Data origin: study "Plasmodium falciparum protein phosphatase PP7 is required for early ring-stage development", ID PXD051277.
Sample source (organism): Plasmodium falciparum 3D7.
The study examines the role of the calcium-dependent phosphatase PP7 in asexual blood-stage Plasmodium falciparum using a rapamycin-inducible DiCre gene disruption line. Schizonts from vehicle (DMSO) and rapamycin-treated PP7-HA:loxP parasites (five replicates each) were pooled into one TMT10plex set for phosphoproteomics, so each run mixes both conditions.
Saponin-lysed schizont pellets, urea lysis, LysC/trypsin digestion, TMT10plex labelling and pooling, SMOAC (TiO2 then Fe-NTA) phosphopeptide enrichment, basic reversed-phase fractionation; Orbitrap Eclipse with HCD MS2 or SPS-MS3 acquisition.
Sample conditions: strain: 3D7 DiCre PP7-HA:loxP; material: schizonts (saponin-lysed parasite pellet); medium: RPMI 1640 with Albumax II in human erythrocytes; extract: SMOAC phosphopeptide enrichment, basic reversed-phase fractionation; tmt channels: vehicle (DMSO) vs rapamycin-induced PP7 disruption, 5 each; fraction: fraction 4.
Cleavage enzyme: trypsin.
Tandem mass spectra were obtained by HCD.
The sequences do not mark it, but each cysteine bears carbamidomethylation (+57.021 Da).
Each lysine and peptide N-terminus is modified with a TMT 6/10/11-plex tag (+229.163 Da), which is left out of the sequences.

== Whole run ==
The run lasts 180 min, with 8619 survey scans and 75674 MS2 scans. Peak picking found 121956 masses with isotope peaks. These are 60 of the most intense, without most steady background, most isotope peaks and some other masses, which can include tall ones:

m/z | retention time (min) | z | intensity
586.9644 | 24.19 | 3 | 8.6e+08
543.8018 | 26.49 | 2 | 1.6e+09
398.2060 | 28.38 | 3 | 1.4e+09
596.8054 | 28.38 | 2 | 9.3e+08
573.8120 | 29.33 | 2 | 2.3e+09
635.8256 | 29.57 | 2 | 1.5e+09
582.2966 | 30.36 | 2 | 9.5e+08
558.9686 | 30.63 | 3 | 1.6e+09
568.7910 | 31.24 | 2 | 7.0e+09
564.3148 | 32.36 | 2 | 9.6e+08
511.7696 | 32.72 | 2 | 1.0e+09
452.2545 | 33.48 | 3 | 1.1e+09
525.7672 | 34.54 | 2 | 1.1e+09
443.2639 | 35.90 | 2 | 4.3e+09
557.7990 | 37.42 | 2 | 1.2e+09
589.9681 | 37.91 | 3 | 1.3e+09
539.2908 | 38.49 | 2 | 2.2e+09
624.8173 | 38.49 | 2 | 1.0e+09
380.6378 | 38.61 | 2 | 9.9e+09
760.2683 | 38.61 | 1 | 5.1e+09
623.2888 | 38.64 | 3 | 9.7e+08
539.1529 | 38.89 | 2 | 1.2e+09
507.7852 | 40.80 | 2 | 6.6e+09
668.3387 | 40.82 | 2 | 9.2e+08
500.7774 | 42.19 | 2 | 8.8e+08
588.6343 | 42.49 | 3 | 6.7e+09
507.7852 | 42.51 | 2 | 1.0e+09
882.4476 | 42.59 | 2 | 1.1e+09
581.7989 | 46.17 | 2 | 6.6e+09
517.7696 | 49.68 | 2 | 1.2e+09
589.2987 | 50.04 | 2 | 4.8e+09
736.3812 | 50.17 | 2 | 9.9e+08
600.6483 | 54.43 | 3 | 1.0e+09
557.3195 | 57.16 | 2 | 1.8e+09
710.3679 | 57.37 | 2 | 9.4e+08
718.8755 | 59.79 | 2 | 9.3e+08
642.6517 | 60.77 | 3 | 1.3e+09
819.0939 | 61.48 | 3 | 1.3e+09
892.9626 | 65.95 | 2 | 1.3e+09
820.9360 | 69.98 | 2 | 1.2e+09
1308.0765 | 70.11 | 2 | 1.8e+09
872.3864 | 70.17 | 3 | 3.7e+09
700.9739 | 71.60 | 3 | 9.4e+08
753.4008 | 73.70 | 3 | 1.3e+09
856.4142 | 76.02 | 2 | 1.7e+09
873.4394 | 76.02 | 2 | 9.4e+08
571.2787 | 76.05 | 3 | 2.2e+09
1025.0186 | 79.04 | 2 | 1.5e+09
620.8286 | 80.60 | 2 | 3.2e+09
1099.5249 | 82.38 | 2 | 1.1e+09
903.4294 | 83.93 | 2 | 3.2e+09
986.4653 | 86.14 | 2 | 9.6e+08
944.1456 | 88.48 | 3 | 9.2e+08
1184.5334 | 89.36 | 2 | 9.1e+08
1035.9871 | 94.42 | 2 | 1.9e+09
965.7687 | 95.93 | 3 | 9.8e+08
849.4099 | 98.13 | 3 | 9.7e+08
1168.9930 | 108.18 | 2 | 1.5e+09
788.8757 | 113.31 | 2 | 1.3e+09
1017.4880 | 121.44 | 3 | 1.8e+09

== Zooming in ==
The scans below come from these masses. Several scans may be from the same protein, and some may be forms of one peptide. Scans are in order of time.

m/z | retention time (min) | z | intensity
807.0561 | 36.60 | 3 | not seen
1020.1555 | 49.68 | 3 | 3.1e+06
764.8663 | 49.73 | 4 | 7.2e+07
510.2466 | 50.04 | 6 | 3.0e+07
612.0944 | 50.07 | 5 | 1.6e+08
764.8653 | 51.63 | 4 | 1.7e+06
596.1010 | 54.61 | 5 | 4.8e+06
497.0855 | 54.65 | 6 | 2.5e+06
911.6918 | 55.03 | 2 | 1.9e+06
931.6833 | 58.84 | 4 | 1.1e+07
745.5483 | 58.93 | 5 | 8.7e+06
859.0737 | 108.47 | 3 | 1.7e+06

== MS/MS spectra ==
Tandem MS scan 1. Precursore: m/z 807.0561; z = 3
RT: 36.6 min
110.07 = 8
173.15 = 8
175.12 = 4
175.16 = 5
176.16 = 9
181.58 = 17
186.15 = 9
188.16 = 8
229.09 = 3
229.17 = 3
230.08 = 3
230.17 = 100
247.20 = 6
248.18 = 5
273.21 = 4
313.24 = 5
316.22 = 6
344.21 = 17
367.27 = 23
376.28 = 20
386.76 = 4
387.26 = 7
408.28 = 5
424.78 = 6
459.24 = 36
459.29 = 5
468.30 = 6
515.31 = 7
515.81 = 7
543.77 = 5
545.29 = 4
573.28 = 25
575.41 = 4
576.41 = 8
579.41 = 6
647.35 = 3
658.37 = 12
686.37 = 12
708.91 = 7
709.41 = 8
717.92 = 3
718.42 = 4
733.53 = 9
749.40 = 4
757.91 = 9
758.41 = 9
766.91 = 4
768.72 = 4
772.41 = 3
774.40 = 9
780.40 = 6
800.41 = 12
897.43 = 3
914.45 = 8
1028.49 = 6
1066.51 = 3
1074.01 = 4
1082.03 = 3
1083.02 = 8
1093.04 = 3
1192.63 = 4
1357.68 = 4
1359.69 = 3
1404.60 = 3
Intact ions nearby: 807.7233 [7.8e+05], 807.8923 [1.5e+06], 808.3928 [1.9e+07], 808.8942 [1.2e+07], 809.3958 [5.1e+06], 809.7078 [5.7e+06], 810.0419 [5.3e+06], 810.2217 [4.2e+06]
Interpretation: NDNLNNNTCDS[Phospho]DKK
Assignment confidence: probable
Alternative assignments: NDNLNNNT[Phospho]CDSDKK (outside chance)
Protein: Splicing factor 1 (PF3D7_1321700, Q8IE99)
Ion assignments (best match): 230.17 is whole tag, 459.24 is b2, 573.28 is b3, 367.27 is y2^2, 376.28 is y1, 344.21 is b1, 800.41 is b5, 658.37 is a4, 686.37 is b4, 733.53 is y2, 774.40 is precursor-H3PO4^3, 914.45 is b6, 1028.49 is b7, 424.78 is y3^2, 316.22 is a1, 459.29 is y4-H3PO4^2, 545.29 is a3, 1192.63 is y6-H3PO4, 1404.60 is b10, 647.35 is y7-H3PO4^2, 897.43 is b6-NH3, 772.41 is a5

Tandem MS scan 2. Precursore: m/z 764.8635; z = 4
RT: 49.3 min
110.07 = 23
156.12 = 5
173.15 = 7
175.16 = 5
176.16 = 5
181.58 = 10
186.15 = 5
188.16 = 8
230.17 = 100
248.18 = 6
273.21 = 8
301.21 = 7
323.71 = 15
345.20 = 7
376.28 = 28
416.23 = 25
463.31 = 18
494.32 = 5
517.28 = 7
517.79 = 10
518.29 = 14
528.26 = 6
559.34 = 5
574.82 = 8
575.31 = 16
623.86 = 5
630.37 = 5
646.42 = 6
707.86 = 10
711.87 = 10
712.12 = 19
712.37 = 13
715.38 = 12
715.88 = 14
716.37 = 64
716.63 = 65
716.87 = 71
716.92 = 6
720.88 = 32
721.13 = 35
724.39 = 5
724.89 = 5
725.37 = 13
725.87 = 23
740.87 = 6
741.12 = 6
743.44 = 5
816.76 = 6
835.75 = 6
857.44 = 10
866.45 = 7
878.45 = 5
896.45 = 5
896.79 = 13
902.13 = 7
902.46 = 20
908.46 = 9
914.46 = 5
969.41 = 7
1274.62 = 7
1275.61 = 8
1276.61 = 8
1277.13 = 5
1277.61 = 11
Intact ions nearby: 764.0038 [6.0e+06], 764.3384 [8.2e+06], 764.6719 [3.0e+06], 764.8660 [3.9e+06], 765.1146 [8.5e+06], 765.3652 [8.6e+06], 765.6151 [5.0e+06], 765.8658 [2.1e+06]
Interpretation: ADTLKEES[Phospho]DVS[Phospho]DNHHNNRK
Assignment confidence: secure
Protein: Splicing factor 1 (PF3D7_1321700, Q8IE99)
Ion assignments: 230.17 is whole tag, 716.87 is y10-H3PO4^2+i, 716.37 is y10-H3PO4^2, 376.28 is y1, 416.23 is b2, 110.07 is imm(H), 323.71 is y3^2, 715.88 is b9-H3PO4^2+i, 715.38 is b9-H3PO4^2, 517.79 is y6^2, 273.21 is a1, 574.82 is y7^2, 517.28 is b3, 301.21 is b1, 646.42 is y3, 494.32 is b5^2, 630.37 is b4, 743.44 is y4-NH3

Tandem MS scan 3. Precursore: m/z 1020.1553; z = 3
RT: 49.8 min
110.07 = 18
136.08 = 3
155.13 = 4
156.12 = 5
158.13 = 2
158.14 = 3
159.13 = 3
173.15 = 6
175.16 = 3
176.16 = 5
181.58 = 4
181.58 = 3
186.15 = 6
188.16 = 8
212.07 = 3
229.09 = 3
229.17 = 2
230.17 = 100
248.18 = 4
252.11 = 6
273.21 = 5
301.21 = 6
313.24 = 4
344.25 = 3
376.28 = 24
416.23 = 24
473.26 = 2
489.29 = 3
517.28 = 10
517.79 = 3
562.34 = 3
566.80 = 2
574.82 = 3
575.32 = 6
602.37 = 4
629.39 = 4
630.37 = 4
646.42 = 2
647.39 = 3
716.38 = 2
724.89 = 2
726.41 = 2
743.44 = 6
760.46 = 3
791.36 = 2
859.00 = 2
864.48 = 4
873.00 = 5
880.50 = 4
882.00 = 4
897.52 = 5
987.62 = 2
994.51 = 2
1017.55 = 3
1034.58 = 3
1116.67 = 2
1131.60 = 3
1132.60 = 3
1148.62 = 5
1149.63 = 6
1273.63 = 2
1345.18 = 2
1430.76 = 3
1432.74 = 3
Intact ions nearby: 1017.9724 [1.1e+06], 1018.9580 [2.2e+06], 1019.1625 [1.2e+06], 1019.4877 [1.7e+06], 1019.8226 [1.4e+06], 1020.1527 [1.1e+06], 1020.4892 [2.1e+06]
Interpretation: ADTLKEES[Phospho]DVS[Phospho]DNHHNNRK picked at isotope +2
Assignment confidence: secure
Protein: Splicing factor 1 (PF3D7_1321700, Q8IE99)
Ion assignments: 230.17 is whole tag, 376.28 is y1, 416.23 is b2, 110.07 is imm(H), 517.28 is b3, 575.32 is y7^2+i, 301.21 is b1, 1149.63 is y7+i, 743.44 is y4-NH3, 273.21 is a1, 897.52 is y5, 1148.62 is y7, 630.37 is b4, 602.37 is a4, 880.50 is y5-NH3, 629.39 is y3-NH3, 489.29 is a3, 574.82 is y7^2, 1132.60 is y7-NH3+i, 760.46 is y4, 517.79 is y6^2, 1017.55 is y6-NH3, 1034.58 is y6, 1131.60 is y7-NH3, 987.62 is b5, 1116.67 is b6, 646.42 is y3

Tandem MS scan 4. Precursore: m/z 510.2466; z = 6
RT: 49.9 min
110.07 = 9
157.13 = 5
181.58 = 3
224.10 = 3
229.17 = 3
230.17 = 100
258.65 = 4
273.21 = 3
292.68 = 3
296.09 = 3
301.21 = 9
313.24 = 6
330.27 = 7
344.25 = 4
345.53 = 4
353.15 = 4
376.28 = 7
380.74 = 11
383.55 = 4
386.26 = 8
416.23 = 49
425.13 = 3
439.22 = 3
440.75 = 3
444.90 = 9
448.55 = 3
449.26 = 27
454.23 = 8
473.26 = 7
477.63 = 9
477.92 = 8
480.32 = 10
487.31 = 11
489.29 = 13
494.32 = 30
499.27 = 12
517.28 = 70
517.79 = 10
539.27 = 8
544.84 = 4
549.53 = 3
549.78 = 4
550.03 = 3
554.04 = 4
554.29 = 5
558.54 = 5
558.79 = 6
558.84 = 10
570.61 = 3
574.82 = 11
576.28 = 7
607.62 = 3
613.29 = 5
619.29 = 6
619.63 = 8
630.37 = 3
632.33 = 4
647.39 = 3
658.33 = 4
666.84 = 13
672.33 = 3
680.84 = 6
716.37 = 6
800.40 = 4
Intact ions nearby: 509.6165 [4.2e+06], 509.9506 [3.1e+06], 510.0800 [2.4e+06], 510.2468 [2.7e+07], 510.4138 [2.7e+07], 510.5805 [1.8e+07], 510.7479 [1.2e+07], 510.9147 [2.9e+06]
The same neutral mass as scan 2, in a different charge state. The peaks in common include scan 2's b1, b2, b3, b4, b5^2, y1, y6^2 and y7^2.
Interpretation: ADTLKEES[Phospho]DVS[Phospho]DNHHNNRK
Assignment confidence: secure
Protein: Splicing factor 1 (PF3D7_1321700, Q8IE99)
Ion assignments: 230.17 is whole tag, 517.28 is b3, 416.23 is b2, 494.32 is b5^2, 449.26 is y5^2, 489.29 is a3, 666.84 is y9-H3PO4^2, 499.27 is b3-H2O, 380.74 is y4^2, 574.82 is y7^2, 487.31 is internal KE, 558.84 is b6^2, 517.79 is y6^2, 301.21 is b1, 110.07 is imm(H), 376.28 is y1, 716.37 is y10-H3PO4^2, 632.33 is y8^2, 383.55 is y7^3, 345.53 is y6^3, 440.75 is y5-NH3^2, 630.37 is b4, 273.21 is a1

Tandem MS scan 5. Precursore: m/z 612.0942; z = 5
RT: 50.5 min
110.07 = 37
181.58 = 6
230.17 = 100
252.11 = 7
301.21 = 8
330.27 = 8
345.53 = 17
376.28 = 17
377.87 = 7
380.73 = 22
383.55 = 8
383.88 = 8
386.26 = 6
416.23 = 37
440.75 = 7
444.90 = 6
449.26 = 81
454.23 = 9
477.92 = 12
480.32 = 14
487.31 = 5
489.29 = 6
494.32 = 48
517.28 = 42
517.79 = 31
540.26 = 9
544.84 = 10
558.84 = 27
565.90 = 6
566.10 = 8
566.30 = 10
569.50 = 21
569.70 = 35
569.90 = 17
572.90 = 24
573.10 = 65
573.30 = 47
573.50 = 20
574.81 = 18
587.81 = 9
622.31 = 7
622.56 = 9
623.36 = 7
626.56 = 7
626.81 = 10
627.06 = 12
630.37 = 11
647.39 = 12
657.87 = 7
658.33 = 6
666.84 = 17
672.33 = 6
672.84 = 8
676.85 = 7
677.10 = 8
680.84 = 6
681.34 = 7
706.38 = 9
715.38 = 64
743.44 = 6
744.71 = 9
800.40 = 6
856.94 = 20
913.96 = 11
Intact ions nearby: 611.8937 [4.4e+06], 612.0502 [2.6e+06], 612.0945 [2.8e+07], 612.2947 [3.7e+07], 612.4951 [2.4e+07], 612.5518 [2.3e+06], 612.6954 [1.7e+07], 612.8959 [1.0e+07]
Same neutral mass as scan 4, in a different charge state. Shared peaks include scan 4's b6^2, y1, y4^2, y5^2, y6^2, y6^3, y7^2 and y7^3.
Interpretation: ADTLKEES[Phospho]DVS[Phospho]DNHHNNRK
Assignment confidence: secure
Protein: Splicing factor 1 (PF3D7_1321700, Q8IE99)
Ion assignments: 230.17 is whole tag, 449.26 is y5^2, 715.38 is b9-H3PO4^2, 494.32 is b5^2, 517.28 is b3, 110.07 is imm(H), 416.23 is b2, 517.79 is y6^2, 558.84 is b6^2, 380.73 is y4^2, 574.81 is y7^2, 666.84 is y9-H3PO4^2, 376.28 is y1, 345.53 is y6^3, 630.37 is b4, 566.30 is y7-NH3^2, 383.88 is y7^3+i, 383.55 is y7^3, 301.21 is b1, 623.36 is b7^2, 252.11 is internal NH, 657.87 is b8-H3PO4^2, 440.75 is y5-NH3^2, 743.44 is y4-NH3, 489.29 is a3, 487.31 is internal KE

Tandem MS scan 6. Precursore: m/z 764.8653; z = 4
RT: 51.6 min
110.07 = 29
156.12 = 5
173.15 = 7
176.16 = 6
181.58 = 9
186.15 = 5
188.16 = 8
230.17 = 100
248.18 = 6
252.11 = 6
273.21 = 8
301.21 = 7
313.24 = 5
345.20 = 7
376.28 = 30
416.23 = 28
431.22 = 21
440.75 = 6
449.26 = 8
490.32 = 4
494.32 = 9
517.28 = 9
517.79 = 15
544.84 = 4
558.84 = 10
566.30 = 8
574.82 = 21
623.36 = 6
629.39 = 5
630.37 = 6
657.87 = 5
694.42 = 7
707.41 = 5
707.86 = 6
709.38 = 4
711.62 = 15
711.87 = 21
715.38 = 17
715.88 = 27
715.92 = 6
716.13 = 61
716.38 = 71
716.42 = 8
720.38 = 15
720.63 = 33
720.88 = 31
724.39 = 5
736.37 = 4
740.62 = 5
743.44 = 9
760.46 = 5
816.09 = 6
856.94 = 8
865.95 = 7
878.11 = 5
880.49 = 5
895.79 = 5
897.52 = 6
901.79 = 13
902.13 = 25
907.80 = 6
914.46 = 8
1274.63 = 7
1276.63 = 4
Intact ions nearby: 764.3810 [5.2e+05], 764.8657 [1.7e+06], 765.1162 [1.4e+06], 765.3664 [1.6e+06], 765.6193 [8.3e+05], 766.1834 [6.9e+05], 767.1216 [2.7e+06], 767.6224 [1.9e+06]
Same neutral mass as scan 5, at another charge. The peaks in common include that scan's b4, b5^2, b6^2, b7^2, y1, y5^2, y6^2 and y7^2.
Interpretation: ADTLKEES[Phospho]DVS[Phospho]DNHHNNRK
Assignment confidence: secure
Protein: Splicing factor 1 (PF3D7_1321700, Q8IE99)
Ion assignments: 230.17 is whole tag, 716.38 is y10-H3PO4^2, 376.28 is y1, 110.07 is imm(H), 416.23 is b2, 715.88 is b9-H3PO4^2+i, 574.82 is y7^2, 715.38 is b9-H3PO4^2, 517.79 is y6^2, 558.84 is b6^2, 517.28 is b3, 743.44 is y4-NH3, 494.32 is b5^2, 449.26 is y5^2, 273.21 is a1, 566.30 is y7-NH3^2, 301.21 is b1, 897.52 is y5, 440.75 is y5-NH3^2, 630.37 is b4, 623.36 is b7^2, 629.39 is y3-NH3, 760.46 is y4, 880.49 is y5-NH3, 657.87 is b8-H3PO4^2

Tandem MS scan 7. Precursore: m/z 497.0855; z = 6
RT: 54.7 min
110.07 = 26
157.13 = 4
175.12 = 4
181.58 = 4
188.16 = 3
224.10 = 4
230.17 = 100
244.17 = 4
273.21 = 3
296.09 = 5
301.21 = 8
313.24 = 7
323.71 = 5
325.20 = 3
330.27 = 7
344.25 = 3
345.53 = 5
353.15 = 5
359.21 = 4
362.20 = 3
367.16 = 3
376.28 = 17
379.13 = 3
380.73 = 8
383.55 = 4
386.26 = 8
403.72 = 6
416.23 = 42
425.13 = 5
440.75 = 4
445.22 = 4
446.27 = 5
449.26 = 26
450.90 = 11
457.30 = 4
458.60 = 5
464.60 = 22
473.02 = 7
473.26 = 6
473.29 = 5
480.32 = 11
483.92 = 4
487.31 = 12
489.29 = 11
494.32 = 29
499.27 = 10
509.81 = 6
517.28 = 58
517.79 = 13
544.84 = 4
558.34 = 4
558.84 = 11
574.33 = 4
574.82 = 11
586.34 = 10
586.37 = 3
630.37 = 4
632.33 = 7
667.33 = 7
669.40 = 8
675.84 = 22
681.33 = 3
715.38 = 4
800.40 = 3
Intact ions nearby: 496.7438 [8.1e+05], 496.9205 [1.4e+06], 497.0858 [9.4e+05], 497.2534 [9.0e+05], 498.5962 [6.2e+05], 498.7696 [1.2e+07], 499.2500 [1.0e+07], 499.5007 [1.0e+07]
Interpretation: ADTLKEES[Phospho]DVSDNHHNNRK picked at isotope +1
Assignment confidence: secure
Protein: Splicing factor 1 (PF3D7_1321700, Q8IE99)
Ion assignments: 230.17 is whole tag, 517.28 is b3, 416.23 is b2, 494.32 is b5^2, 449.26 is y5^2, 110.07 is imm(H), 675.84 is y9^2, 376.28 is y1, 517.79 is y6^2, 487.31 is internal KE, 574.82 is y7^2, 450.90 is y9^3, 558.84 is b6^2, 489.29 is a3, 499.27 is b3-H2O, 380.73 is y4^2, 301.21 is b1, 667.33 is y9-NH3^2, 632.33 is y8^2, 323.71 is y3^2, 345.53 is y6^3, 483.92 is y10^3, 383.55 is y7^3, 440.75 is y5-NH3^2, 630.37 is b4, 715.38 is b9-H3PO4^2, 273.21 is a1

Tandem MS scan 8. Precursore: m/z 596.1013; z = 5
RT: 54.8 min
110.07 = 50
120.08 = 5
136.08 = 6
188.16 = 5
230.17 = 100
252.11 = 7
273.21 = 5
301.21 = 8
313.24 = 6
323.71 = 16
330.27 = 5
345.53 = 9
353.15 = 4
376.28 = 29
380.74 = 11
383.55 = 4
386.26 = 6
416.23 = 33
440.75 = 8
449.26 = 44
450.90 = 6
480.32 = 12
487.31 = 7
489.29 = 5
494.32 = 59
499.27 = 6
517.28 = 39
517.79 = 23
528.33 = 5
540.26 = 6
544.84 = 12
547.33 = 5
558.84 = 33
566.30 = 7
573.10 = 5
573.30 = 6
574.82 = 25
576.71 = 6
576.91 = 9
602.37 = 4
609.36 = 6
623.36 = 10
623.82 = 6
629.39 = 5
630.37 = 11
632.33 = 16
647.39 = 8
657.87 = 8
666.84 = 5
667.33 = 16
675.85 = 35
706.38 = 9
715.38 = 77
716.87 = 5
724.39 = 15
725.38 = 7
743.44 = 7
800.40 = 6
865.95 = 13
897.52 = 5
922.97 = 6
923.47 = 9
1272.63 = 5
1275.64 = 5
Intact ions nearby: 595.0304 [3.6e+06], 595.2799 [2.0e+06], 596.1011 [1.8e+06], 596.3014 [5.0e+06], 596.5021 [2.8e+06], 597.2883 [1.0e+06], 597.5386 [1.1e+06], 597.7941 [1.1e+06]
Against scan 2, the neutral mass is about 79.95 Da lighter. The peaks in common include scan 2's b2, b3, b4, b5^2, y1, y3^2, y6^2 and y7^2.
Interpretation: ADTLKEES[Phospho]DVSDNHHNNRK
Assignment confidence: secure
Protein: Splicing factor 1 (PF3D7_1321700, Q8IE99)
Ion assignments: 230.17 is whole tag, 715.38 is b9-H3PO4^2, 494.32 is b5^2, 110.07 is imm(H), 449.26 is y5^2, 517.28 is b3, 675.85 is y9^2, 416.23 is b2, 558.84 is b6^2, 376.28 is y1, 574.82 is y7^2, 517.79 is y6^2, 323.71 is y3^2, 667.33 is y9-NH3^2, 632.33 is y8^2, 865.95 is b12-H3PO4^2, 380.74 is y4^2, 630.37 is b4, 623.36 is b7^2, 923.47 is b13-H3PO4^2+i, 345.53 is y6^3, 440.75 is y5-NH3^2, 657.87 is b8-H3PO4^2, 301.21 is b1, 252.11 is internal NH, 725.38 is y10^2, 487.31 is internal KE, 566.30 is y7-NH3^2, 743.44 is y4-NH3, 922.97 is b13-H3PO4^2, 450.90 is y9^3, 499.27 is b3-H2O, 623.82 is y8-NH3^2, 897.52 is y5, 629.39 is y3-NH3, 273.21 is a1, 666.84 is y9-H2O^2, 716.87 is y10-NH3^2, 489.29 is a3, 383.55 is y7^3, 602.37 is a4

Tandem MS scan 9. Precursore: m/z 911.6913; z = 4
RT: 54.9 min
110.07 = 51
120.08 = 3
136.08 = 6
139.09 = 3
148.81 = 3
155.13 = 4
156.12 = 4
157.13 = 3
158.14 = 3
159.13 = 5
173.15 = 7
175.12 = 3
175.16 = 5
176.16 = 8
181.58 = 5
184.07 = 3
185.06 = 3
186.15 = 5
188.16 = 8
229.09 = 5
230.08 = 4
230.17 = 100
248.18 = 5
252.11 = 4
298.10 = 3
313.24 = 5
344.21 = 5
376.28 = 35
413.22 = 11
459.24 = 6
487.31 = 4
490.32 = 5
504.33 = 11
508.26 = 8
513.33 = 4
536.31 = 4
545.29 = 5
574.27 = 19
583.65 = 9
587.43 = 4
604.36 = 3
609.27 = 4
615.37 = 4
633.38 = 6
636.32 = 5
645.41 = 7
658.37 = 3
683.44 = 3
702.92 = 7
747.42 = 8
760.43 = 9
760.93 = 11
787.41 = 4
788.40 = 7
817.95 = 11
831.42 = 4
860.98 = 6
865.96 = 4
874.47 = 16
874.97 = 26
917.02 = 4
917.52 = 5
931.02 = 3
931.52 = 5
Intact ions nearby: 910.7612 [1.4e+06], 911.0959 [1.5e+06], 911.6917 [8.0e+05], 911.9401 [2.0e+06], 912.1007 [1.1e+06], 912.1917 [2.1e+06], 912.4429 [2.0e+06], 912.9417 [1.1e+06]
Interpretation: TKKEDDDNNIHCNNSS[Phospho]QENEQK
Assignment confidence: uncertain
Alternative assignments: TKKEDDDNNIHCNNS[Phospho]SQENEQK (uncertain)
Protein: Splicing factor 1 (PF3D7_1321700, Q8IE99)
Ion assignments (best match): 230.17 is whole tag, 110.07 is imm(H), 376.28 is y1, 874.97 is b9^2+i, 874.47 is b9^2, 504.33 is y2, 760.93 is b7^2+i, 760.43 is b7^2, 747.42 is y4, 645.41 is b5^2, 702.92 is b6^2, 633.38 is y3, 931.52 is b10^2+i, 865.96 is b9-NH3^2, 487.31 is y2-NH3, 615.37 is y3-H2O, 931.02 is b10^2

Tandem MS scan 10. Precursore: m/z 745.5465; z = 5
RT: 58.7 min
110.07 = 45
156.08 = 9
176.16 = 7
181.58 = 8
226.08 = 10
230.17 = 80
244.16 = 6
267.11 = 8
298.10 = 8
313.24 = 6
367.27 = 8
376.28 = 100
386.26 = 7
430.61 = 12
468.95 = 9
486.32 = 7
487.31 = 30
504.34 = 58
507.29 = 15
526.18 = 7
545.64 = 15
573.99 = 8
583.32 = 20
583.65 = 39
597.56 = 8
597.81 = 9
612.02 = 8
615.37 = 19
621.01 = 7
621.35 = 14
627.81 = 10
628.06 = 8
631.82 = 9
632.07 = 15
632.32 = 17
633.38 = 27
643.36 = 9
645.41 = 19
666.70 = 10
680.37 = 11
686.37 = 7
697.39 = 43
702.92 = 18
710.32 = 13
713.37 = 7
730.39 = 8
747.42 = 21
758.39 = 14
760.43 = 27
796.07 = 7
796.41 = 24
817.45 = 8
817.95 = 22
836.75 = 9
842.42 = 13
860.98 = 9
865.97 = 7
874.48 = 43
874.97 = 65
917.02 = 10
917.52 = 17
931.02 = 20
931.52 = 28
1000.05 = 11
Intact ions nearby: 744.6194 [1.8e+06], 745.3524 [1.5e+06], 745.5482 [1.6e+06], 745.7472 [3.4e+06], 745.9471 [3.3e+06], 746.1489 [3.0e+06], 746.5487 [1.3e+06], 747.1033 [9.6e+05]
Interpretation: TKKEDDDNNIHCNNS[Phospho]S[Phospho]QENEQK
Assignment confidence: secure
Protein: Splicing factor 1 (PF3D7_1321700, Q8IE99)
Ion assignments: 376.28 is y1, 230.17 is whole tag, 874.97 is b9^2+i, 504.34 is y2, 110.07 is imm(H), 874.48 is b9^2, 583.65 is b9^3+i, 487.31 is y2-NH3, 931.52 is b10^2+i, 633.38 is y3, 760.43 is b7^2, 747.42 is y4, 931.02 is b10^2, 583.32 is b9^3, 645.41 is b5^2, 615.37 is y3-H2O, 702.92 is b6^2, 507.29 is b7^3, 621.35 is b10^3+i, 430.61 is b5^3, 666.70 is b11^3, 468.95 is b6^3, 730.39 is y4-NH3, 298.10 is internal HC, 817.45 is b8^2, 526.18 is internal HCNN, 796.07 is b14^3, 865.97 is b9-NH3^2, 486.32 is y2-H2O, 621.01 is b10^3, 244.16 is y2-NH3^2

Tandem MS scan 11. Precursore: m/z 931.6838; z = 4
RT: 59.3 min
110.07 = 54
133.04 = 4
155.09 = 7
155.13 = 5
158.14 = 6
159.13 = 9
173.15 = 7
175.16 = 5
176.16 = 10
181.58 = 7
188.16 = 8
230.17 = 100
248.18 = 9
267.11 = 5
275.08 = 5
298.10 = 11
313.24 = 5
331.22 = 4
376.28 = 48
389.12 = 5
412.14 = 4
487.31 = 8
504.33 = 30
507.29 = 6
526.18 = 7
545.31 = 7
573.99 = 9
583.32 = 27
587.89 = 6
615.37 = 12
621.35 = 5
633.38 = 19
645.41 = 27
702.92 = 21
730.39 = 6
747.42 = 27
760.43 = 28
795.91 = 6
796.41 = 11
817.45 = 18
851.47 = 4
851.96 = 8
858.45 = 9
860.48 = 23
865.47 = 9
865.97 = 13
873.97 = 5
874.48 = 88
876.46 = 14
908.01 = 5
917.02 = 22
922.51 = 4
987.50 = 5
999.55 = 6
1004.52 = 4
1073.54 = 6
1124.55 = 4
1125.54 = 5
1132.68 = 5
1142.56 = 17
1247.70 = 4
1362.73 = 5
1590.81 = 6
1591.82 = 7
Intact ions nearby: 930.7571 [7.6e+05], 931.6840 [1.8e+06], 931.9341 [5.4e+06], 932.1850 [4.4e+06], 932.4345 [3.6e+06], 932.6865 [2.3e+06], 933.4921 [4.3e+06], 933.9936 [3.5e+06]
Same neutral mass as scan 10, at another charge. Shared peaks include that scan's b7^3, b8^2, b9^2, b9^3, y1, y2, y3 and y4.
Interpretation: TKKEDDDNNIHCNNS[Phospho]S[Phospho]QENEQK
Assignment confidence: secure
Protein: Splicing factor 1 (PF3D7_1321700, Q8IE99)
Ion assignments: 230.17 is whole tag, 874.48 is b9^2, 110.07 is imm(H), 376.28 is y1, 504.33 is y2, 760.43 is b7^2, 645.41 is b5^2, 583.32 is b9^3, 747.42 is y4, 702.92 is b6^2, 633.38 is y3, 817.45 is b8^2, 876.46 is y5, 865.97 is b9-NH3^2, 615.37 is y3-H2O, 298.10 is internal HC, 865.47 is b9-H2O^2, 858.45 is y5-H2O, 487.31 is y2-NH3, 545.31 is b8^3, 526.18 is internal HCNN, 587.89 is b4^2, 999.55 is b11^2, 507.29 is b7^3, 1073.54 is y7-H3PO4, 730.39 is y4-NH3, 275.08 is internal CN, 987.50 is y6-NH3, 389.12 is internal CNN, 412.14 is internal HCN, 331.22 is b1, 133.04 is imm(C(cam)), 922.51 is b10-NH3^2, 1004.52 is y6

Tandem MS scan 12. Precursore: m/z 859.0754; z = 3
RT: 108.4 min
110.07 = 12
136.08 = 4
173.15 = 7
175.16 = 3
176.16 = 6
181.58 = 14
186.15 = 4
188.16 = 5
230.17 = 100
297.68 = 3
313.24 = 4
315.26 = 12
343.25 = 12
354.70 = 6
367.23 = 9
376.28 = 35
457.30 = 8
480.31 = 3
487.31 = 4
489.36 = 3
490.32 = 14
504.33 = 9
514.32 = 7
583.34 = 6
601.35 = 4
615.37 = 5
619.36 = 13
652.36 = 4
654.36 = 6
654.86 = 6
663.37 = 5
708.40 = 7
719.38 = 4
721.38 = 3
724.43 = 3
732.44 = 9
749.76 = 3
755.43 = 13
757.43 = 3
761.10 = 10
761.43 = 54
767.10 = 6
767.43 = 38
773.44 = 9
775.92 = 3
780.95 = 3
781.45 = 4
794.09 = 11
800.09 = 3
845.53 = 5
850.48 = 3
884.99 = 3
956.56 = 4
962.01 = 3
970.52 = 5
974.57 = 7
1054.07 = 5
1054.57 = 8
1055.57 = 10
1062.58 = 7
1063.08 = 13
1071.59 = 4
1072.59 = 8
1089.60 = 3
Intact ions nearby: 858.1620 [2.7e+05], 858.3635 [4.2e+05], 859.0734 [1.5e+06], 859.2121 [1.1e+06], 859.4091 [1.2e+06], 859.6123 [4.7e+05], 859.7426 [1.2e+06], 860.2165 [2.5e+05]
Interpretation: INGS[Phospho]S[Phospho]S[Phospho]NKDELIENK
Assignment confidence: secure
Protein: Splicing factor 1 (PF3D7_1321700, Q8IE99)
Ion assignments: 230.17 is whole tag, 376.28 is y1, 490.32 is y2, 619.36 is y3, 315.26 is a1, 343.25 is b1, 732.44 is y4, 457.30 is b2, 514.32 is b3, 974.57 is y6, 583.34 is b4-H3PO4, 845.53 is y5, 1071.59 is y7-H2O, 601.35 is y3-H2O, 956.56 is y6-H2O, 781.45 is y9^2+i, 780.95 is y9^2, 1089.60 is y7

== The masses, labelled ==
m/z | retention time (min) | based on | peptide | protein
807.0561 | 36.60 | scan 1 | NDNLNNNTCDS[Phospho]DKK (site uncertain) | Splicing factor 1 (Q8IE99)
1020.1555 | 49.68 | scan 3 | ADTLKEES[Phospho]DVS[Phospho]DNHHNNRK picked at isotope +2 | Splicing factor 1 (Q8IE99)
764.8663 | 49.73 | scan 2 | ADTLKEES[Phospho]DVS[Phospho]DNHHNNRK | Splicing factor 1 (Q8IE99)
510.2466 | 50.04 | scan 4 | ADTLKEES[Phospho]DVS[Phospho]DNHHNNRK | Splicing factor 1 (Q8IE99)
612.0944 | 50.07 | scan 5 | ADTLKEES[Phospho]DVS[Phospho]DNHHNNRK | Splicing factor 1 (Q8IE99)
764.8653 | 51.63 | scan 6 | ADTLKEES[Phospho]DVS[Phospho]DNHHNNRK | Splicing factor 1 (Q8IE99)
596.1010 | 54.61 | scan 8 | ADTLKEES[Phospho]DVSDNHHNNRK | Splicing factor 1 (Q8IE99)
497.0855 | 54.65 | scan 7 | ADTLKEES[Phospho]DVSDNHHNNRK picked at isotope +1 | Splicing factor 1 (Q8IE99)
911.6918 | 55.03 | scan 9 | TKKEDDDNNIHCNNSS[Phospho]QENEQK (site uncertain) | Splicing factor 1 (Q8IE99)
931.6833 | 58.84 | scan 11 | TKKEDDDNNIHCNNS[Phospho]S[Phospho]QENEQK | Splicing factor 1 (Q8IE99)
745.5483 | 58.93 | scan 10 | TKKEDDDNNIHCNNS[Phospho]S[Phospho]QENEQK | Splicing factor 1 (Q8IE99)
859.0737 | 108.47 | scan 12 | INGS[Phospho]S[Phospho]S[Phospho]NKDELIENK | Splicing factor 1 (Q8IE99)

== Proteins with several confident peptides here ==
- Scans 1, 2, 3, 4, 5, 6, 7, 8, 9, 10, 11 and 12: 4 peptides of Splicing factor 1 (PF3D7_1321700, Q8IE99). These scans cover residues 24-38, 42-55, 165-183 and 200-221 of its 864 residues.